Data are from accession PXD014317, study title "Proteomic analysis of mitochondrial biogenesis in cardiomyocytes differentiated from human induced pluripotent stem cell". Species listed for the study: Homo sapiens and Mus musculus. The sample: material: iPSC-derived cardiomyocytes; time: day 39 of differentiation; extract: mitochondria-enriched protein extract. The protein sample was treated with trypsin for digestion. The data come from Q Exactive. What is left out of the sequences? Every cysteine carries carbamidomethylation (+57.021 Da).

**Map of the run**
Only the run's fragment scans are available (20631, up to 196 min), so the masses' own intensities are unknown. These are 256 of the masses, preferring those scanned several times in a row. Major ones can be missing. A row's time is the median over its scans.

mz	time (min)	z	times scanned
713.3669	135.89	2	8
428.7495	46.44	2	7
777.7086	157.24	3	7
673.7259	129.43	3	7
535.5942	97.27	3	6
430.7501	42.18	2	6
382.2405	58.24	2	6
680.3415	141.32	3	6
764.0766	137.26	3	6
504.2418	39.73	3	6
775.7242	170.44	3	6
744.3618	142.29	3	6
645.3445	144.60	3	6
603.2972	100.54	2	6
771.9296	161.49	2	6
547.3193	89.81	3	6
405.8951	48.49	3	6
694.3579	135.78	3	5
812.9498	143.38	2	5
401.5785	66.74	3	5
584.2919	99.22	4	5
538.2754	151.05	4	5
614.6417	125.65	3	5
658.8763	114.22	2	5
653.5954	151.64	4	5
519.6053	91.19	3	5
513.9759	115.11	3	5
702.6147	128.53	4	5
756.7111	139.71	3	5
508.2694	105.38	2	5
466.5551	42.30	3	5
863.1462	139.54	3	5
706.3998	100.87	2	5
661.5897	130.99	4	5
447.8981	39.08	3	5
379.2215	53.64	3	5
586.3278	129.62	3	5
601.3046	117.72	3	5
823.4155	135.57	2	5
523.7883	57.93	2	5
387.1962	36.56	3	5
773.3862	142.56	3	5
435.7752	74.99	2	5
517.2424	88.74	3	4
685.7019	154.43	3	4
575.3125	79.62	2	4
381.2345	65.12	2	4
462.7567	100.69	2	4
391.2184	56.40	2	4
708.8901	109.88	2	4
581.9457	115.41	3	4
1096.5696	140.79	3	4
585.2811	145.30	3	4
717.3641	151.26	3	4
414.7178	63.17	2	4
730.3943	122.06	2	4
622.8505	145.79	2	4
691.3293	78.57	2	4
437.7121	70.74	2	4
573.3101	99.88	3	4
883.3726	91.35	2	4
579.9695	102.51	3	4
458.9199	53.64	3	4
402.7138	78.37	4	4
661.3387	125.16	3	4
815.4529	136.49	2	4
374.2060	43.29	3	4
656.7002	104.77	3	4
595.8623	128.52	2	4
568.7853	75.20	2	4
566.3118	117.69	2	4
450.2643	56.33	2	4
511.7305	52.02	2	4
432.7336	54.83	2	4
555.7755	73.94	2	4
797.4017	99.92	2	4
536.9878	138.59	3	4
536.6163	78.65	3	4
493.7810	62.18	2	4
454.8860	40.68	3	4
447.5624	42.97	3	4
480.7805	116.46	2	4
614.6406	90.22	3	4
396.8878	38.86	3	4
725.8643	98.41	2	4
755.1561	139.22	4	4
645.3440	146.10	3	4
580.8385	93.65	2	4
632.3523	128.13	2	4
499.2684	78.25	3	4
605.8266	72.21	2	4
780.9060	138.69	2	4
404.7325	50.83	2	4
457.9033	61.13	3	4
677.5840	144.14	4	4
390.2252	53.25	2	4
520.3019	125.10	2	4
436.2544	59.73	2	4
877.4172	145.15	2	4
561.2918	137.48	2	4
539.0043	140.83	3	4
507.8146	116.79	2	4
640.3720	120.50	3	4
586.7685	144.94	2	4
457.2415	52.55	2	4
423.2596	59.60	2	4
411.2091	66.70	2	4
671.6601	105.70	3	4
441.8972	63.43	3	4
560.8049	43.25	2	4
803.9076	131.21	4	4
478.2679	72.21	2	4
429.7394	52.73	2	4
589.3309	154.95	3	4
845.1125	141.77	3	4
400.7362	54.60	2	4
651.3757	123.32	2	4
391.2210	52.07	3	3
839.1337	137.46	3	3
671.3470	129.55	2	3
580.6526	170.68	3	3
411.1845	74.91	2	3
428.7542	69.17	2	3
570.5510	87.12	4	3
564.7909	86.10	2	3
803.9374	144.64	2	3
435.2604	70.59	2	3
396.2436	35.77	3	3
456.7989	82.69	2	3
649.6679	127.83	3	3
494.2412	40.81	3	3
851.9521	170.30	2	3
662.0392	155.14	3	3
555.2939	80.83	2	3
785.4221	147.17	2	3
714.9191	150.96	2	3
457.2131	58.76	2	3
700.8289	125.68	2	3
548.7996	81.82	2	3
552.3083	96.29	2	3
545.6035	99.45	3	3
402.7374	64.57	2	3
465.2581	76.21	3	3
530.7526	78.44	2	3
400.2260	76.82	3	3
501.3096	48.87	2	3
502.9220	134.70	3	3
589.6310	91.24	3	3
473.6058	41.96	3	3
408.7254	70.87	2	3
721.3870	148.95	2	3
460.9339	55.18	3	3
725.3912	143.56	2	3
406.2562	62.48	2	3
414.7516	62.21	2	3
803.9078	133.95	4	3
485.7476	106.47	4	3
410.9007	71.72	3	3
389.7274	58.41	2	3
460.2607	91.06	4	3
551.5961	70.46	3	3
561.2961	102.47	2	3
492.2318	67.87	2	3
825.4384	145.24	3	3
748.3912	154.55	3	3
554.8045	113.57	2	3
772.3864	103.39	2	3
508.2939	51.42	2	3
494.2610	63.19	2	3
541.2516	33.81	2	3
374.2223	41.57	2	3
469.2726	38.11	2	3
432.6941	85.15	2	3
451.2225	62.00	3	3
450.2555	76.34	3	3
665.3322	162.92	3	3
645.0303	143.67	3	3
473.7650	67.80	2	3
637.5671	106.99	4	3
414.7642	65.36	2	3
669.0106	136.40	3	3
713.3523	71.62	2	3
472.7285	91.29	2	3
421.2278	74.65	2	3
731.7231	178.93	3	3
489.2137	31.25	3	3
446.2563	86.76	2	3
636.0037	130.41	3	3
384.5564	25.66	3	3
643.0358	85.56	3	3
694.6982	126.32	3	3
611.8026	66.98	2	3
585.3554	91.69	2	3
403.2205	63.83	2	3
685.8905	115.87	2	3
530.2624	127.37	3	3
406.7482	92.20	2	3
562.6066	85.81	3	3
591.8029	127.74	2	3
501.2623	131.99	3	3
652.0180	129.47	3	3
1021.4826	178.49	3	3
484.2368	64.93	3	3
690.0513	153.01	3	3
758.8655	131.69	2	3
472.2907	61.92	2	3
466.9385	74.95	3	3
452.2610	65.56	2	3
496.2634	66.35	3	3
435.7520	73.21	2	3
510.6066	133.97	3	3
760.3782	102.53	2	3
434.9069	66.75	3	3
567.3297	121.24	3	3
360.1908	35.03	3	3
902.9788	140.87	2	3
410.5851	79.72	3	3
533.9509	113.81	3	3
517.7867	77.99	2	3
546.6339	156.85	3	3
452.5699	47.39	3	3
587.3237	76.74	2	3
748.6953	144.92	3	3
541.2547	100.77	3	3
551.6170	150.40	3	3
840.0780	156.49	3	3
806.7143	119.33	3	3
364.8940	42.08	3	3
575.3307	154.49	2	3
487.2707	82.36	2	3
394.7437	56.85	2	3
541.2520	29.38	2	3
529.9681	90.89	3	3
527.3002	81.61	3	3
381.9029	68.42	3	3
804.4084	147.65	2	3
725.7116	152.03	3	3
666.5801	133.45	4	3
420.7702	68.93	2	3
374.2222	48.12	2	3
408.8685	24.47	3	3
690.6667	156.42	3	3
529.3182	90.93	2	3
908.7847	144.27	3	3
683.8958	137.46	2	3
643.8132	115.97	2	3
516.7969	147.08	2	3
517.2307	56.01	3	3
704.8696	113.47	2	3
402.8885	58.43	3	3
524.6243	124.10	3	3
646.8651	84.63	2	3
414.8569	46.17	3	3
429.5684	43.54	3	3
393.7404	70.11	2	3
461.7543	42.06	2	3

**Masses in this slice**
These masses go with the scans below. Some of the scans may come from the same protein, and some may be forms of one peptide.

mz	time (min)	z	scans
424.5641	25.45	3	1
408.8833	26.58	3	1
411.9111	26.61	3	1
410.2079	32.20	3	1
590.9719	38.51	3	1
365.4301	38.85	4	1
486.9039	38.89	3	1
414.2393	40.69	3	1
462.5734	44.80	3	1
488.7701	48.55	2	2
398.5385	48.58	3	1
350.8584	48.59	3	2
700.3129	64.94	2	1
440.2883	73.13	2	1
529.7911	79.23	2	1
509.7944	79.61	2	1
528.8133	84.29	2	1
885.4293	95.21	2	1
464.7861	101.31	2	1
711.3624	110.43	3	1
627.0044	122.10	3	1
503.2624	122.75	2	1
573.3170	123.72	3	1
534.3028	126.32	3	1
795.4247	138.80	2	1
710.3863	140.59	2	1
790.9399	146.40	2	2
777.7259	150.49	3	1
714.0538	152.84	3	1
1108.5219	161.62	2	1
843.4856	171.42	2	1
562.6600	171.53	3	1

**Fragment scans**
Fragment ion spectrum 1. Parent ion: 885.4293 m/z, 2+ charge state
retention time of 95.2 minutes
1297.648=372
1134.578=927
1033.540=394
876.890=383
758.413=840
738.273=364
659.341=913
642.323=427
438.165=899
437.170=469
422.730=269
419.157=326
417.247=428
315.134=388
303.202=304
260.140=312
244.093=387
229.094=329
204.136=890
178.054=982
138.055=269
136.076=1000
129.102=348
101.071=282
Explained peaks:
- 204.136: y2 +GK
- 303.202: y3 +V
- 417.247: y4 +N
- 659.341: y6 +QN
- 758.413: y7 +V
- 1033.540: y9 +FQ
- 1134.578: y10 +T
- 1297.648: y11 +Y
- 244.093: b2 +QD
- 315.134: b3 +A
- 129.102: y1-H2O
- 642.323: y6-NH3
- 101.071: a1
- 229.094: internal NN
- 136.076: Y immonium
Possible identities:
1. QDAGTYTFQVQNNVGK	0.99
Protein: Titin (TTN, Q8WZ42)

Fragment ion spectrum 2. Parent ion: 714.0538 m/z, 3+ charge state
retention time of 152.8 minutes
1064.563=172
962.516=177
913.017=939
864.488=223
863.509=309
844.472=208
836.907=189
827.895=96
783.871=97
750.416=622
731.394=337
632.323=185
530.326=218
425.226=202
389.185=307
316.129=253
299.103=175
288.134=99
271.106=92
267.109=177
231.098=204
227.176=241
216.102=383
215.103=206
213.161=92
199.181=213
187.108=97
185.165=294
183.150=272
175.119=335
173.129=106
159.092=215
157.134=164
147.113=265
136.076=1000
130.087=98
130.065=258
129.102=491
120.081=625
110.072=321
Explained peaks:
- 175.119: y1 +R
- 530.326: y4 +IIE
- 750.416: y6 +GY
- 864.488: y16++
- 913.017: y17++ +P
- 316.129: b2 +WE
- 288.134: a2
- 136.076: Y immonium
- 159.092: W immonium
Possible identities:
1. WEPPLKDGGSPILGYIIER	0.90
Protein: Titin (TTN, Q8WZ42)

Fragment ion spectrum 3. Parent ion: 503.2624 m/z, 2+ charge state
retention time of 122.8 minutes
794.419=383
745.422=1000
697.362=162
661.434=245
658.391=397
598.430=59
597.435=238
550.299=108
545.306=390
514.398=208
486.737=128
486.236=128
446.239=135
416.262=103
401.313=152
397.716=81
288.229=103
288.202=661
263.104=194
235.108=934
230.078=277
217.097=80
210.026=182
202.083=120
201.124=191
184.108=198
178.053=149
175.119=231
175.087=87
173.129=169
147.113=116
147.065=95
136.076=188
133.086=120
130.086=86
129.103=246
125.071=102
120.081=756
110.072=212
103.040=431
Explained peaks:
- 175.119: y1 +R
- 288.202: y2 +I
- 550.299: y4 +FD
- 697.362: y5 +F
- 794.419: y6 +P
- 397.716: y6++
- 446.239: y7++ +P
- 184.108: a2
- 120.081: F immonium
Possible identities:
1. NPPFFDIR	0.99
Protein: Titin (TTN, Q8WZ42)

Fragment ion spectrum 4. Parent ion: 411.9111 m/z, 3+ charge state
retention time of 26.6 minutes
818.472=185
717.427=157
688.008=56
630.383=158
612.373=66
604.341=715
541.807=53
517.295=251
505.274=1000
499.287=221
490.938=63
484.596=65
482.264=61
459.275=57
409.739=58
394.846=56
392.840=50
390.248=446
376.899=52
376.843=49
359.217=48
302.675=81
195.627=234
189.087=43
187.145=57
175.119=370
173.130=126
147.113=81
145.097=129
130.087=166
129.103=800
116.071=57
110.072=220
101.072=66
Explained peaks:
- 175.119: y1 +R
- 390.248: y3 +SK
- 195.627: y3++
- 505.274: y4 +D
- 604.341: y5 +V
- 302.675: y5++
- 717.427: y6 +I
- 359.217: y6++
- 818.472: y7 +T
- 409.739: y7++
- 459.275: y8++ +V
- 517.295: b5
- 630.383: b6 +I
- 499.287: b5-H2O
- 612.373: b6-H2O
- 189.087: internal ST
Possible identities:
1. KSTVTIVDSKR	0.99
Protein: Titin (TTN, Q8WZ42)

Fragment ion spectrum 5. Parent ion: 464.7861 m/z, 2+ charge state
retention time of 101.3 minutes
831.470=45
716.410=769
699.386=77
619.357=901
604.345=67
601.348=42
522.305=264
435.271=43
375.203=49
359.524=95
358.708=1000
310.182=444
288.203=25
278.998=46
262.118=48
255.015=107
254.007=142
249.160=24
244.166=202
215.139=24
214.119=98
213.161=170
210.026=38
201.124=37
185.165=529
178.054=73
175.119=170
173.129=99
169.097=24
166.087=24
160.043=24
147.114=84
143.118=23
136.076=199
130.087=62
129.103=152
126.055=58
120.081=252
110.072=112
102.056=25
Explained peaks:
- 175.119: y1 +R
- 288.203: y2 +I
- 435.271: y3 +F
- 522.305: y4 +S
- 619.357: y5 +P
- 310.182: y5++
- 716.410: y6 +P
- 358.708: y6++
- 213.161: b2 +IV
- 601.348: y5-H2O
- 699.386: y6-NH3
- 185.165: a2
- 120.081: F immonium
Possible identities:
1. IVPPSFIR	0.99
Protein: Titin (TTN, Q8WZ42)

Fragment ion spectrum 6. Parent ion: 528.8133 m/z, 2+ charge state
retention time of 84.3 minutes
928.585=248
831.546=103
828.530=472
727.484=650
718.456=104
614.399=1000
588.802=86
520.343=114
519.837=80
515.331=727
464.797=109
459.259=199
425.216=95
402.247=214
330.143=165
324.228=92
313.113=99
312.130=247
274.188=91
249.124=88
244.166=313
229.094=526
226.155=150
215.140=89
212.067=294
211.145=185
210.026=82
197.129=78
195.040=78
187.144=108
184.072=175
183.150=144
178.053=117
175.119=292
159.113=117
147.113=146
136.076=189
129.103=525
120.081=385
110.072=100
Explained peaks:
- 175.119: y1 +R
- 274.188: y2 +V
- 402.247: y3 +Q
- 515.331: y4 +L
- 614.399: y5 +V
- 727.484: y6 +L
- 828.530: y7 +T
- 229.094: b2 +NN
- 330.143: b3 +T
- 212.067: b2-NH3
- 312.130: b3-H2O
- 313.113: b3-NH3
- 425.216: b4-H2O
- 187.144: internal TL-CO
- 197.129: internal TL-H2O
- 215.140: internal TL
Possible identities:
1. NNTLVLQVR	0.99
Protein: Titin (TTN, Q8WZ42)

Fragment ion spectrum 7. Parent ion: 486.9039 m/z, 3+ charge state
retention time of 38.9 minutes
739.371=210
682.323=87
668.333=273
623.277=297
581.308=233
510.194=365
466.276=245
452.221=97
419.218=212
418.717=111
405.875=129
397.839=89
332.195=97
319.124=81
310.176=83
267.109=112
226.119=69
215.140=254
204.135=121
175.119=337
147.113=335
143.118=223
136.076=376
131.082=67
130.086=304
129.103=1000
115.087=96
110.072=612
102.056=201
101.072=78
Explained peaks:
- 175.119: y1 +R
- 466.276: y3 +KY
- 581.308: y4 +D
- 668.333: y5 +S
- 739.371: y6 +A
- 418.717: y7++ +P
- 405.875: y10+++ +HEL
- 510.194: b4
- 623.277: b5 +L
- 267.109: internal EH
- 102.056: E immonium
- 110.072: H immonium
- 136.076: Y immonium
Possible identities:
1. NEHELPASDKYR	0.99
Protein: Titin (TTN, Q8WZ42)

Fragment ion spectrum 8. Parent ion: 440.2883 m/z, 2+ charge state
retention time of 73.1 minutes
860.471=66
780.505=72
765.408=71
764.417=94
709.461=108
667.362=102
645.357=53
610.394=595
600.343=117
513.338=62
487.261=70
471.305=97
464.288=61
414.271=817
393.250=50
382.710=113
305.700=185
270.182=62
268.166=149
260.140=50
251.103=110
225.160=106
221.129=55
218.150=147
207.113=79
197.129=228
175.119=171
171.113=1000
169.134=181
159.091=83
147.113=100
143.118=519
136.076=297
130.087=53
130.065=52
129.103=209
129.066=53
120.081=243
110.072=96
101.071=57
Explained peaks:
- 147.113: y1 +K
- 218.150: y2 +A
- 414.271: y4 +PV
- 513.338: y5 +V
- 610.394: y6 +P
- 305.700: y6++
- 709.461: y7 +V
- 780.505: y8 +A
- 171.113: b2 +VA
- 270.182: b3 +V
- 129.103: y1-H2O
- 130.087: y1-NH3
- 143.118: a2
- 169.134: internal VP-CO
- 197.129: internal VP
- 268.166: internal AVP
- 393.250: internal VPVP
- 464.288: internal PVPVA
Possible identities:
1. VAVPVPVAK	0.99
Protein: Titin (TTN, Q8WZ42)

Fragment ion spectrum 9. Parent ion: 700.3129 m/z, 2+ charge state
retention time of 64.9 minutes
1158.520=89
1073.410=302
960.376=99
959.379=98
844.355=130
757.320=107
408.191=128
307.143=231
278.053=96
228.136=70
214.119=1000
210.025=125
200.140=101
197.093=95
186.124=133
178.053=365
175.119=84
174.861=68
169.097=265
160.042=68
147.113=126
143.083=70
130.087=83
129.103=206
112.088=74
Explained peaks:
- 147.113: y1 +K
- 307.143: y2 +C
- 408.191: y3 +T
- 757.320: y6 +GEY
- 844.355: y7 +S
- 959.379: y8 +D
- 1073.410: y9 +N
- 214.119: b2 +VN
- 129.103: y1-H2O
- 130.087: y1-NH3
- 197.093: b2-NH3
- 186.124: a2
- 200.140: internal NI-CO
- 228.136: internal NI
- 960.376: y8 13C
Possible identities:
1. VNINDSGEYTCK	0.99
Protein: Titin (TTN, Q8WZ42)

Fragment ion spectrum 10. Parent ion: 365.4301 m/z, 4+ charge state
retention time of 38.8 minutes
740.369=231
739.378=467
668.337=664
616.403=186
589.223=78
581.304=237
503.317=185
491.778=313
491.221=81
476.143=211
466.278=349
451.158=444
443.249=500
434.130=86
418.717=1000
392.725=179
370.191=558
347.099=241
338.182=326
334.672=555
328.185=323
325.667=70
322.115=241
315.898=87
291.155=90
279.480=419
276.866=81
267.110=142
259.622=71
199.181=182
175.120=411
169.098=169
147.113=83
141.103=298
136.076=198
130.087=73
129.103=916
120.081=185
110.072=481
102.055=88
The same neutral mass as scan 7, in a different charge state and at about the same time. Recurring here: that scan's y1, y3, y4, y5, y6 and y7++.
Explained peaks:
- 175.120: y1 +R
- 338.182: y2 +Y
- 466.278: y3 +K
- 581.304: y4 +D
- 291.155: y4++
- 668.337: y5 +S
- 334.672: y5++
- 739.378: y6 +A
- 370.191: y6++
- 418.717: y7++ +P
- 279.480: y7+++
- 325.667: y5-H2O++
- 141.103: internal PA-CO
- 169.098: internal PA
- 267.110: internal EH
- 102.055: E immonium
- 110.072: H immonium
- 136.076: Y immonium
Possible identities:
1. NEHELPASDKYR	0.99
Protein: Titin (TTN, Q8WZ42)

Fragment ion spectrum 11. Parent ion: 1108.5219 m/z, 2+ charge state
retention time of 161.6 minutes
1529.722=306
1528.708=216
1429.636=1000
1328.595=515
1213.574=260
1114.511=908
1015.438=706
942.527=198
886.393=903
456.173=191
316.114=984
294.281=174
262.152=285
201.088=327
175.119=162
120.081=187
Explained peaks:
- 175.119: y1 +R
- 886.393: y7
- 1015.438: y8 +E
- 1114.511: y9 +V
- 1213.574: y10 +V
- 1328.595: y11 +D
- 1429.636: y12 +T
- 1528.708: y13 +V
- 201.088: b2 +AE
- 316.114: b3 +D
- 120.081: F immonium
- 1529.722: y13 13C
Possible identities:
1. AEDLSATVTDVVEGQEYSFR	0.99
Protein: Titin (TTN, Q8WZ42)

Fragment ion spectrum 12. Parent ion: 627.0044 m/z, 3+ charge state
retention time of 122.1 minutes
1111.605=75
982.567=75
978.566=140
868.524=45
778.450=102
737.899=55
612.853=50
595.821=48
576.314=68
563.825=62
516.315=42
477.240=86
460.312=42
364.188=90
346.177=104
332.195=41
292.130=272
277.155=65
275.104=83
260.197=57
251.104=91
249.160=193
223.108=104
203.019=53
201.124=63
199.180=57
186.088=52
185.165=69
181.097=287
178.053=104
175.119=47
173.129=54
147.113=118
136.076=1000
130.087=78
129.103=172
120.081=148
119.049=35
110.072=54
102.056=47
Explained peaks:
- 147.113: y1 +K
- 260.197: y2 +L
- 460.312: y4 +TV
- 868.524: y8
- 982.567: y9 +N
- 1111.605: y10 +E
- 612.853: y11++ +L
- 737.899: y13++ +SY
- 292.130: b2 +YQ
- 129.103: y1-H2O
- 130.087: y1-NH3
- 275.104: b2-NH3
- 173.129: internal IS-CO
- 201.124: internal IS
- 223.108: internal SY-CO
- 249.160: internal YL-CO
- 251.104: internal SY
- 277.155: internal YL
- 346.177: internal ISY-H2O
- 364.188: internal ISY
- 102.056: E immonium
- 110.072: H immonium
- 136.076: Y immonium
Possible identities:
1. YQISYLENSAHLTVLK	0.99
Protein: Titin (TTN, Q8WZ42)

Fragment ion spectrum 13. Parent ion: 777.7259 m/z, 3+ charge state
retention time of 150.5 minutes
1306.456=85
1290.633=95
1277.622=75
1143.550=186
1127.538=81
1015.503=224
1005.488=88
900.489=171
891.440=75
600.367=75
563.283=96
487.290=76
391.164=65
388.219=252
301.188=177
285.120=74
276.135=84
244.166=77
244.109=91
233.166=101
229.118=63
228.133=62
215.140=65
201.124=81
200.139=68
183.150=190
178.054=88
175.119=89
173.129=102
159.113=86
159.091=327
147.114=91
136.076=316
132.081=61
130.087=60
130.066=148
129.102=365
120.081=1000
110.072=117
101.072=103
Explained peaks:
- 147.114: y1 +K
- 244.166: y2 +P
- 301.188: y3 +G
- 388.219: y4 +S
- 487.290: y5 +V
- 600.367: y6 +I
- 900.489: y9 +GNE
- 1015.503: y10 +D
- 1143.550: y11 +Q
- 1290.633: y12 +F
- 129.102: y1-H2O
- 130.087: y1-NH3
- 563.283: y11-H2O++
- 159.113: a2
- 173.129: internal IS-CO
- 201.124: internal IS
- 244.109: internal GW
- 276.135: internal FQ
- 391.164: internal FQD
- 101.072: Q immonium
- 120.081: F immonium
- 159.091: W immonium
Possible identities:
1. VSGSAPISVGWFQDGNEIVSGPK	0.90
Protein: Titin (TTN, Q8WZ42)

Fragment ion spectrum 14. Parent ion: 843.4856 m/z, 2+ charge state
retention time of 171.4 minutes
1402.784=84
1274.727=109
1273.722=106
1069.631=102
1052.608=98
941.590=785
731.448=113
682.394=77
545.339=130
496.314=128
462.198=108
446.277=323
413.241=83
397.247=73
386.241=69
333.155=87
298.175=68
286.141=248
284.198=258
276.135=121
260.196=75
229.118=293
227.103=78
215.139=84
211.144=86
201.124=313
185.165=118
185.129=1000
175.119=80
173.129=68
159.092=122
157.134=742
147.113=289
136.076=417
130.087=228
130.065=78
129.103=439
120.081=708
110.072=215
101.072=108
Explained peaks:
- 147.113: y1 +K
- 260.196: y2 +L
- 446.277: y3 +W
- 545.339: y4 +V
- 731.448: y6 +SV
- 941.590: y8 +PI
- 1069.631: y9 +Q
- 1273.722: y11 +GF
- 1402.784: y12 +E
- 185.129: b2 +AI
- 284.198: b3 +V
- 413.241: b4 +E
- 129.103: y1-H2O
- 130.087: y1-NH3
- 1052.608: y9-NH3
- 157.134: a2
- 173.129: internal IS-CO
- 201.124: internal IS
- 211.144: internal PI
- 229.118: internal VE
- 276.135: internal FQ
- 286.141: internal VEG
- 298.175: internal PIS
- 333.155: internal GFQ
- 397.247: internal PISV
- 462.198: internal EGFQ
- 496.314: internal PISVV
- 682.394: internal PISVVW
- 101.072: Q immonium
- 120.081: F immonium
- 159.092: W immonium
- 1274.727: y11 13C
Possible identities:
1. AIVEGFQPISVVWLK	0.99
Protein: Titin (TTN, Q8WZ42)

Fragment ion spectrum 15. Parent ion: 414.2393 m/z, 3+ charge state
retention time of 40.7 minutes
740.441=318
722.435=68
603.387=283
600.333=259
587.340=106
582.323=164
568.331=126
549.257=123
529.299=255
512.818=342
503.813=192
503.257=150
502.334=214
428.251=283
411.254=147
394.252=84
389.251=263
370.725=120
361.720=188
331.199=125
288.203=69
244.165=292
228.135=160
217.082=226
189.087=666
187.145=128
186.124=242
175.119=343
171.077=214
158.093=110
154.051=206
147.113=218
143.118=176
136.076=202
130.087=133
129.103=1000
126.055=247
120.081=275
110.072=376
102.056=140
Explained peaks:
- 175.119: y1 +R
- 288.203: y2 +L
- 389.251: y3 +T
- 502.334: y4 +L
- 603.387: y5 +T
- 740.441: y6 +H
- 370.725: y6++
- 512.818: y9++ +GKV
- 217.082: b2 +SE
- 158.093: y1-NH3
- 186.124: y3-H2O++
- 722.435: y6-H2O
- 361.720: y6-H2O++
- 411.254: y7-H2O++
- 503.813: y9-H2O++
- 568.331: y10-H2O++
- 189.087: a2
- 102.056: E immonium
- 110.072: H immonium
Possible identities:
1. SEGKVHTLTLR	0.99
Protein: Titin (TTN, Q8WZ42)

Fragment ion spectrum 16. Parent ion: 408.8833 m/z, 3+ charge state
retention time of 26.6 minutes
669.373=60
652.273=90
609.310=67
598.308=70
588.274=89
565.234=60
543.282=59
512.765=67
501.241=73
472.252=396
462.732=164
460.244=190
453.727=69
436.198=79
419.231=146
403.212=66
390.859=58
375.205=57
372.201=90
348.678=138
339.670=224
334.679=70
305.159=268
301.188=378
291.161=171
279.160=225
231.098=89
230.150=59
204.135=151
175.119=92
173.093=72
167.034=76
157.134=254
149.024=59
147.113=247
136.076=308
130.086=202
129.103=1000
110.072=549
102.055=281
Explained peaks:
- 147.113: y1 +K
- 204.135: y2 +G
- 301.188: y3 +P
- 472.252: b4
- 609.310: b5 +H
- 305.159: b5++
- 348.678: b6++ +S
- 462.732: b8++ +VE
- 129.103: y1-H2O
- 130.086: y1-NH3
- 339.670: b6-H2O++
- 453.727: b8-H2O++
- 403.212: parent-NH3+++
- 102.055: E immonium
- 110.072: H immonium
Possible identities:
1. RLSDHSVEPGK	0.99
Protein: Titin (TTN, Q8WZ42)

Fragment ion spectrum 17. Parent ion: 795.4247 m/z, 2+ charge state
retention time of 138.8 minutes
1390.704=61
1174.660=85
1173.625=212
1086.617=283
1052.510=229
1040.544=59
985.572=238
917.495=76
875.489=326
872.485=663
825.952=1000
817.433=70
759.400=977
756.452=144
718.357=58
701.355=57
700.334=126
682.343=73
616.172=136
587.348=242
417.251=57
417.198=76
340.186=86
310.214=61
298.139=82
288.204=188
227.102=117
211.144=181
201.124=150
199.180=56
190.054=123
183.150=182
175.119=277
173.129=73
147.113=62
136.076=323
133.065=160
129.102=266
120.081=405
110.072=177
Explained peaks:
- 175.119: y1 +R
- 288.204: y2 +L
- 587.348: y5 +AVE
- 759.400: y7 +GD
- 872.485: y8 +I
- 985.572: y9 +L
- 1086.617: y10 +T
- 201.124: b2 +LS
- 417.198: b4 +DT
- 718.357: b7 +STL
- 298.139: b3-H2O
- 173.129: a2
Possible identities:
1. LSDTSTLIGDAVELR	0.99
Protein: Titin (TTN, Q8WZ42)

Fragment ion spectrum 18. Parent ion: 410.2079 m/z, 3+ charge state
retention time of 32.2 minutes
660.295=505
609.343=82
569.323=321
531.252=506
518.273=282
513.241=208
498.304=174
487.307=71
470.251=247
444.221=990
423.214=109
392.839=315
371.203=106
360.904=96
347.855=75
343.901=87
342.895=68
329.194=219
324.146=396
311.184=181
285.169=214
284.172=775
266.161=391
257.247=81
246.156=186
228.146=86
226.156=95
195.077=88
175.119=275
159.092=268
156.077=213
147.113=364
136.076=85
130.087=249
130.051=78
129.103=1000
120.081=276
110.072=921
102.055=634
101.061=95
Explained peaks:
- 147.113: y1 +K
- 284.172: y2 +H
- 470.251: y3 +W
- 569.323: y4 +V
- 228.146: b2 +RA
- 329.194: b3 +T
- 444.221: b4 +D
- 531.252: b5 +S
- 660.295: b6 +E
- 129.103: y1-H2O
- 130.087: y1-NH3
- 266.161: y2-H2O
- 311.184: b3-H2O
- 513.241: b5-H2O
- 324.146: internal WH
- 423.214: internal VWH
- 102.055: E immonium
- 110.072: H immonium
- 159.092: W immonium
Possible identities:
1. RATDSEVWHK	0.99
Protein: Titin (TTN, Q8WZ42)

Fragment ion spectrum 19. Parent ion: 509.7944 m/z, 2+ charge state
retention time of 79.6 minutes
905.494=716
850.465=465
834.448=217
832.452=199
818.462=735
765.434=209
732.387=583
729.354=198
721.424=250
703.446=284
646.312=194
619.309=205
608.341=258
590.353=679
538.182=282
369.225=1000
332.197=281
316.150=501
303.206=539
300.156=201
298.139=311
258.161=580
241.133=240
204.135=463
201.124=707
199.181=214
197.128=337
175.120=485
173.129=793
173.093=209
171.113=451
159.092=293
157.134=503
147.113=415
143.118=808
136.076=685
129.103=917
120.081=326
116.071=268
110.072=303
Explained peaks:
- 147.113: y1 +K
- 204.135: y2 +G
- 303.206: y3 +V
- 590.353: y6 +STV
- 703.446: y7 +I
- 818.462: y8 +D
- 905.494: y9 +S
- 201.124: b2 +LS
- 316.150: b3 +D
- 129.103: y1-H2O
- 298.139: b3-H2O
- 173.129: a2
Possible identities:
1. LSDISTVVGK	0.99
Protein: Titin (TTN, Q8WZ42)
Likely interfering peptide: AVEIYIQGK, charge 2, m/z 510.79; its peaks: b2 171.113, b3 300.156, y5 608.341, y6 721.424, y7 850.465

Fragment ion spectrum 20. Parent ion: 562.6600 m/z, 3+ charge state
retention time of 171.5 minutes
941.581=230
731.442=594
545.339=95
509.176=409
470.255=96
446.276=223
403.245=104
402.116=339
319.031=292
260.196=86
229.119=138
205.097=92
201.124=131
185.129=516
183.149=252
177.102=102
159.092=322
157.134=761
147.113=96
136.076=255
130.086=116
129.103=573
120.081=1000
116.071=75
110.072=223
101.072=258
Same neutral mass as scan 14, at another charge and at about the same time. Shared peaks include that scan's b2, y1, y2, y3, y4, y6 and y8.
Explained peaks:
- 147.113: y1 +K
- 260.196: y2 +L
- 446.276: y3 +W
- 545.339: y4 +V
- 731.442: y6 +SV
- 941.581: y8 +PI
- 185.129: b2 +AI
- 470.255: b5 +VEG
- 129.103: y1-H2O
- 130.086: y1-NH3
- 157.134: a2
- 177.102: internal GF-CO
- 201.124: internal IS
- 205.097: internal GF
- 229.119: internal VE
- 101.072: Q immonium
- 120.081: F immonium
- 159.092: W immonium
Possible identities:
1. AIVEGFQPISVVWLK	0.99
Protein: Titin (TTN, Q8WZ42)

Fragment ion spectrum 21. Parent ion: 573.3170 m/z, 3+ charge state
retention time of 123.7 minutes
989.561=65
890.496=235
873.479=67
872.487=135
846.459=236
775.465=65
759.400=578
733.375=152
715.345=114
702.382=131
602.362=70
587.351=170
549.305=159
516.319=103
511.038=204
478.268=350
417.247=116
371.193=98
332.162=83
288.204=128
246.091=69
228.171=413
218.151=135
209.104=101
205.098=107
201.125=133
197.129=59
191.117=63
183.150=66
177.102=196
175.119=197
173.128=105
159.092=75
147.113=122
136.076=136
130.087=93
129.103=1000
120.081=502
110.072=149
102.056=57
Compared with scan 17, this peptide measures about 128.09 Da heavier. Shared peaks include that scan's y1, y2, y5, y7 and y8. Moved by the same mass: scan 17's b7 to 846.459 (b8 here).
Explained peaks:
- 175.119: y1 +R
- 288.204: y2 +L
- 417.247: y3 +E
- 516.319: y4 +V
- 587.351: y5 +A
- 702.382: y6 +D
- 759.400: y7 +G
- 872.487: y8 +I
- 733.375: b7
- 846.459: b8 +L
- 102.056: E immonium
Possible identities:
1. KLSDTSTLIGDAVELR	0.99
Protein: Titin (TTN, Q8WZ42)

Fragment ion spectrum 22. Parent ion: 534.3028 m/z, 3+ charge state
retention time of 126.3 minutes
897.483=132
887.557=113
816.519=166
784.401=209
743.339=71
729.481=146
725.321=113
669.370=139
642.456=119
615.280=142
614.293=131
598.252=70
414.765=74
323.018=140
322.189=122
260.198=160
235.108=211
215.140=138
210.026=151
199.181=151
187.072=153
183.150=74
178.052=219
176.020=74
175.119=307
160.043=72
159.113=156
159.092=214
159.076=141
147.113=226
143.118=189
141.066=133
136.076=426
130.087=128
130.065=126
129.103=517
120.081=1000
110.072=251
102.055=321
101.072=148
Explained peaks:
- 147.113: y1 +K
- 260.198: y2 +I
- 642.456: y6
- 729.481: y7 +S
- 816.519: y8 +S
- 887.557: y9 +A
- 187.072: b2 +AD
- 615.280: b7
- 129.103: y1-H2O
- 130.087: y1-NH3
- 598.252: b7-NH3
- 159.076: a2
Possible identities:
1. ADNSVGAVASSAVLVIK	0.99
Protein: Titin (TTN, Q8WZ42)

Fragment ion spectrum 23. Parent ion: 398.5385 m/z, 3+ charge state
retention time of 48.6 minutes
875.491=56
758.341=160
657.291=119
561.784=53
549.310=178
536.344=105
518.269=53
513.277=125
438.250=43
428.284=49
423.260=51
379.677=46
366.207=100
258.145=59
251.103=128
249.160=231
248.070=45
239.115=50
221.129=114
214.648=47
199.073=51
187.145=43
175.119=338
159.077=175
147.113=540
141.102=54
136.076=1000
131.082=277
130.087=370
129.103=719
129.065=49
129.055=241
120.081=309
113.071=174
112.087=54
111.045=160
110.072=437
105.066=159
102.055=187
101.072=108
Explained peaks:
- 147.113: y1 +K
- 423.260: y3 +YI
- 536.344: y4 +L
- 875.491: y7 +TTH
- 438.250: y7++
- 518.269: y8++ +C
- 561.784: y9++ +S
- 159.077: b2 +AS
- 129.103: y1-H2O
- 130.087: y1-NH3
- 131.082: a2
- 239.115: internal TH
- 248.070: internal SC
- 110.072: H immonium
- 136.076: Y immonium
Possible identities:
1. ASCTTHLYIK	0.99
Protein: Titin (TTN, Q8WZ42)

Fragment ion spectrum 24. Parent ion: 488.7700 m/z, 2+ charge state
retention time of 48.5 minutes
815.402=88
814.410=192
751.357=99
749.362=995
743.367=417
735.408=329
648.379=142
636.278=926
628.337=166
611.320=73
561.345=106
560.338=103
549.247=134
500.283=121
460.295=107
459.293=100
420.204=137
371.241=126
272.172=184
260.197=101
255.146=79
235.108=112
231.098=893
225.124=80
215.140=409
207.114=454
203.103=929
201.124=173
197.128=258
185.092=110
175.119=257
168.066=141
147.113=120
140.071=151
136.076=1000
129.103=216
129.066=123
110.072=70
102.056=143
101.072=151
Explained peaks:
- 147.113: y1 +K
- 260.197: y2 +L
- 459.293: y4 +AQ
- 560.338: y5 +T
- 129.103: y1-H2O
- 225.124: b2-H2O
- 102.056: a1
- 215.140: a2
- 101.072: Q immonium
Possible identities:
1. ELSSTAQLK	0.90
Protein: Titin (TTN, Q8WZ42)

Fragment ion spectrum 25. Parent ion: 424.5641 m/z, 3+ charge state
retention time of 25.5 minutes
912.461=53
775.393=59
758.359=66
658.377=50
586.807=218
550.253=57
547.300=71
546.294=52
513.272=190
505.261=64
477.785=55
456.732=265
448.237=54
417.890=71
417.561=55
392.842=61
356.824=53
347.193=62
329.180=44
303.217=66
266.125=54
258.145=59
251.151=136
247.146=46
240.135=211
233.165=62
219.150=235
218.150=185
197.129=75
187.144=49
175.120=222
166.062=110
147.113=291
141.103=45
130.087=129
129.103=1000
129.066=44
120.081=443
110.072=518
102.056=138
Explained peaks:
- 147.113: y1 +K
- 218.150: y2 +A
- 347.193: y3 +E
- 775.393: y7
- 912.461: y8 +H
- 456.732: y8++
- 513.272: y9++ +I
- 586.807: y10++ +F
- 247.146: b2 +VF
- 129.103: y1-H2O
- 130.087: y1-NH3
- 329.180: y3-H2O
- 219.150: a2
- 251.151: internal IH
- 266.125: internal HQ
- 102.056: E immonium
- 110.072: H immonium
- 120.081: F immonium
Possible identities:
1. VFIHQKGDEAK	0.99
Protein: Titin (TTN, Q8WZ42)

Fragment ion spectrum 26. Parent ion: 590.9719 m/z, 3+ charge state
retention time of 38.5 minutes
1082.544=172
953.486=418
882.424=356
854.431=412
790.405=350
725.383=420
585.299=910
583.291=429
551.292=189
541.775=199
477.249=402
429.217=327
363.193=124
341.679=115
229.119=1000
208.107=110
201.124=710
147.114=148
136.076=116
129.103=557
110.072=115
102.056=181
Explained peaks:
- 147.114: y1 +K
- 790.405: y6
- 585.299: b5
- 341.679: b6++ +P
- 882.424: b8 +AE
- 1082.544: b10 +VT
- 541.775: b10++
- 129.103: y1-H2O
- 854.431: a8
- 102.056: E immonium
Possible identities:
1. RVEAEPAEVTERQEK	0.90
Protein: Titin (TTN, Q8WZ42)

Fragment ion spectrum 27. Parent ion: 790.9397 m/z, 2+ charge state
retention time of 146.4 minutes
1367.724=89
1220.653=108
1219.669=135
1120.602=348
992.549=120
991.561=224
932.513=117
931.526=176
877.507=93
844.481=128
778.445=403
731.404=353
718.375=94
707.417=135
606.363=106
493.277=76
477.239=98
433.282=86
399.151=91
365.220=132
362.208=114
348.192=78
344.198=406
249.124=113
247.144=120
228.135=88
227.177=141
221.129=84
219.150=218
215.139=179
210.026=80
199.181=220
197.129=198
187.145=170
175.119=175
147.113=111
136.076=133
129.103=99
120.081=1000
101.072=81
Explained peaks:
- 147.113: y1 +K
- 365.220: y3 +FA
- 493.277: y4 +Q
- 606.363: y5 +L
- 707.417: y6 +T
- 778.445: y7 +A
- 877.507: y8 +V
- 991.561: y9 +N
- 1120.602: y10 +E
- 1219.669: y11 +V
- 215.139: b2 +IT
- 362.208: b3 +F
- 129.103: y1-H2O
- 348.192: y3-NH3
- 197.129: b2-H2O
- 344.198: b3-H2O
- 187.145: a2
- 219.150: internal FV-CO
- 221.129: internal TF-CO
- 247.144: internal FV
- 249.124: internal TF
- 477.239: internal TFVE
- 101.072: Q immonium
- 120.081: F immonium
Possible identities:
1. ITFVENVATLQFAK	0.99
Protein: Titin (TTN, Q8WZ42)

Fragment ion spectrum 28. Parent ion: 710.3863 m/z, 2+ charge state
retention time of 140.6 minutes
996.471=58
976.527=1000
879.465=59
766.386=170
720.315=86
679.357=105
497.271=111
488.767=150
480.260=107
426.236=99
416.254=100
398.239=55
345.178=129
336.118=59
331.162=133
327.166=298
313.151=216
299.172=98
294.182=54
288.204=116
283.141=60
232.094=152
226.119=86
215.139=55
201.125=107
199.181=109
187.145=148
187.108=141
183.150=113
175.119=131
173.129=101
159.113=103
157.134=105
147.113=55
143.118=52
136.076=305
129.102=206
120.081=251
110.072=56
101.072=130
Explained peaks:
- 147.113: y1 +K
- 294.182: y2 +F
- 480.260: y3 +W
- 679.357: y5 +AQ
- 766.386: y6 +S
- 976.527: y8 +PI
- 488.767: y8++
- 187.108: b2 +VS
- 331.162: b4 +GS
- 129.102: y1-H2O
- 226.119: b3-H2O
- 313.151: b4-H2O
- 426.236: b5-H2O
- 159.113: a2
- 173.129: internal SL-CO
- 201.125: internal SL
- 232.094: internal SGS
- 345.178: internal SGSL
- 497.271: internal PISAQ
- 101.072: Q immonium
- 120.081: F immonium
Possible identities:
1. VSGSLPISAQWFK	0.99
Protein: Titin (TTN, Q8WZ42)

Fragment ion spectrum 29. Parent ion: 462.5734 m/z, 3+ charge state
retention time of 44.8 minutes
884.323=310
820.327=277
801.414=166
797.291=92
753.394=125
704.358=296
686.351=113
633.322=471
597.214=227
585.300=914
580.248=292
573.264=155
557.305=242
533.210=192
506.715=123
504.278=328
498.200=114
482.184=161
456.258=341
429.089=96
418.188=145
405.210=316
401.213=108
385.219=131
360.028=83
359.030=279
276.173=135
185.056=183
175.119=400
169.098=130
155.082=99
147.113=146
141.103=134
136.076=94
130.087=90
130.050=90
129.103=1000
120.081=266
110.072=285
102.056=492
Explained peaks:
- 175.119: y1 +R
- 405.210: y3 +TE
- 504.278: y4 +V
- 633.322: y5 +E
- 704.358: y6 +A
- 801.414: y7 +P
- 401.213: y7++
- 385.219: b3 +RVE
- 456.258: b4 +A
- 585.300: b5 +E
- 753.394: b7 +PA
- 686.351: y6-H2O
- 557.305: a5
- 102.056: E immonium
Possible identities:
1. RVEAEPAEVTER	0.99
Protein: Titin (TTN, Q8WZ42)

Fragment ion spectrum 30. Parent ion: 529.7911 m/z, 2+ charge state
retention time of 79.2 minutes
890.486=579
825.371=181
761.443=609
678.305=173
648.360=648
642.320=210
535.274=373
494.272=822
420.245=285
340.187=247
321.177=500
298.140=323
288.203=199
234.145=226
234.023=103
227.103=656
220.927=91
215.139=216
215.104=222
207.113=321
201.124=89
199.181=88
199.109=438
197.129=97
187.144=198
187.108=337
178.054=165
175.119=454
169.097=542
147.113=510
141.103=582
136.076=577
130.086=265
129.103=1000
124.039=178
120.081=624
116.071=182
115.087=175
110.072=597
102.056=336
Explained peaks:
- 147.113: y1 +K
- 234.145: y2 +S
- 321.177: y3 +S
- 420.245: y4 +V
- 535.274: y5 +D
- 648.360: y6 +I
- 761.443: y7 +I
- 890.486: y8 +E
- 494.272: y9++ +P
- 169.097: b2 +AP
- 298.140: b3 +E
- 129.103: y1-H2O
- 130.086: y1-NH3
- 141.103: a2
- 187.108: internal VS
- 199.109: internal PE-CO
- 215.104: internal DV
- 227.103: internal PE
- 340.187: internal PEI
- 102.056: E immonium
Possible identities:
1. APEIIDVSSK	0.99
Protein: Titin (TTN, Q8WZ42)

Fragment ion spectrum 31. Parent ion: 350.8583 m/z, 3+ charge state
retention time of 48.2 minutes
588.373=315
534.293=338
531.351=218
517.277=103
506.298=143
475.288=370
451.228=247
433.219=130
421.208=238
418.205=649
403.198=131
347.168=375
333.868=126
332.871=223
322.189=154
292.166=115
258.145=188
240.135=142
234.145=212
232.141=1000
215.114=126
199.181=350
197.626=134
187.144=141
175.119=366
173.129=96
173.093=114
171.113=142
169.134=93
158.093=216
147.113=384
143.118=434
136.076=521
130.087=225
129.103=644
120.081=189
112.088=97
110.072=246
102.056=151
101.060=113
Explained peaks:
- 175.119: y1 +R
- 232.141: y2 +G
- 347.168: y3 +D
- 418.205: y4 +A
- 517.277: y5 +V
- 292.166: b2 +KY
- 421.208: b3 +E
- 534.293: b4 +I
- 158.093: y1-NH3
- 215.114: y2-NH3
- 403.198: b3-H2O
- 506.298: a4
- 143.118: internal VA-CO
- 171.113: internal VA
- 102.056: E immonium
- 112.088: R-NH3 immonium
- 136.076: Y immonium
Possible identities:
1. KYEIVADGR	0.99
Protein: Titin (TTN, Q8WZ42)

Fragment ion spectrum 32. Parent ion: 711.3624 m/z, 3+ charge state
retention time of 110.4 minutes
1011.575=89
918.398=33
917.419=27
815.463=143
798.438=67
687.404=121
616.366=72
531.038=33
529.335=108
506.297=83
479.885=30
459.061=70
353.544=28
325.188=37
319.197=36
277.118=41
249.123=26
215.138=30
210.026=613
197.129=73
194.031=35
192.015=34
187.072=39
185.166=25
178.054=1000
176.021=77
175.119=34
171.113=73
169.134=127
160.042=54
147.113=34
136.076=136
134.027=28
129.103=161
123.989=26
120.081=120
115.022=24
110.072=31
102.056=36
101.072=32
Explained peaks:
- 147.113: y1 +K
- 319.197: y3 +TA
- 529.335: y5 +PI
- 616.366: y6 +S
- 687.404: y7 +A
- 815.463: y8 +Q
- 1011.575: y10 +PV
- 506.297: y10++
- 171.113: b2 +VA
- 129.103: y1-H2O
- 798.438: y8-NH3
- 917.419: b9-H2O
- 918.398: b9-NH3
- 325.188: internal PVQ
- 101.072: Q immonium
- 102.056: E immonium
- 136.076: Y immonium
Possible identities:
1. VAAENMYGVGEPVQASPITAK	0.90
Protein: Titin (TTN, Q8WZ42)

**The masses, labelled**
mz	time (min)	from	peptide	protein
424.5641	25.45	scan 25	VFIHQKGDEAK	TTN
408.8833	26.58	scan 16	RLSDHSVEPGK	TTN
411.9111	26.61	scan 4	KSTVTIVDSKR	TTN
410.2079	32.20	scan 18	RATDSEVWHK	TTN
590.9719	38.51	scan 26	RVEAEPAEVTERQEK	TTN
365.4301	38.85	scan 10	NEHELPASDKYR	TTN
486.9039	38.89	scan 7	NEHELPASDKYR	TTN
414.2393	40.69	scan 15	SEGKVHTLTLR	TTN
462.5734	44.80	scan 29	RVEAEPAEVTER	TTN
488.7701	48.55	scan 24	ELSSTAQLK	TTN
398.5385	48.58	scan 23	ASCTTHLYIK	TTN
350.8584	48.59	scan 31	KYEIVADGR	TTN
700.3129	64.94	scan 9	VNINDSGEYTCK	TTN
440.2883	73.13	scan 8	VAVPVPVAK	TTN
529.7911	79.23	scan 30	APEIIDVSSK	TTN
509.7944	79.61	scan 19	LSDISTVVGK	TTN
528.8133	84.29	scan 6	NNTLVLQVR	TTN
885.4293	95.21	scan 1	QDAGTYTFQVQNNVGK	TTN
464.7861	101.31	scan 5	IVPPSFIR	TTN
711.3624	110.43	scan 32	VAAENMYGVGEPVQASPITAK	TTN
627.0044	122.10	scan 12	YQISYLENSAHLTVLK	TTN
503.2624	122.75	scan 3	NPPFFDIR	TTN
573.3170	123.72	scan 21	KLSDTSTLIGDAVELR	TTN
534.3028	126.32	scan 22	ADNSVGAVASSAVLVIK	TTN
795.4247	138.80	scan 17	LSDTSTLIGDAVELR	TTN
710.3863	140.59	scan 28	VSGSLPISAQWFK	TTN
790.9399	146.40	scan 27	ITFVENVATLQFAK	TTN
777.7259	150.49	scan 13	VSGSAPISVGWFQDGNEIVSGPK	TTN
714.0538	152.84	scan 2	WEPPLKDGGSPILGYIIER	TTN
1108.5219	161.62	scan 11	AEDLSATVTDVVEGQEYSFR	TTN
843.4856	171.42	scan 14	AIVEGFQPISVVWLK	TTN
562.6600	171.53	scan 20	AIVEGFQPISVVWLK	TTN

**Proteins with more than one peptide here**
- Scans 1, 2, 3, 4, 5, 6, 7, 8, 9, 10, 11, 12, 13, 14, 15, 16, 17, 18, 19, 20, 21, 22, 23, 24, 25, 26, 27, 28, 29, 30, 31 and 32: 30 peptides of Titin (TTN, Q8WZ42). These scans cover residues 6187-6199, 6387-6398, 6586-6599, 6696-6711, 6918-6928, 7068-7079, 7483-7513, 7665-7672, 7691-7713, 8021-8037, 8425-8434, 8783-8792, 9078-9085, 9126-9141, 9229-9237, 9428-9438, 9951-9960, 10367-10375, 10473-10487, 12576-12584, 13172-13182, 13256-13264, 14172-14191, 14239-14257, 14672-14682, 14750-14759 and 14784-14804 of its 34350 residues.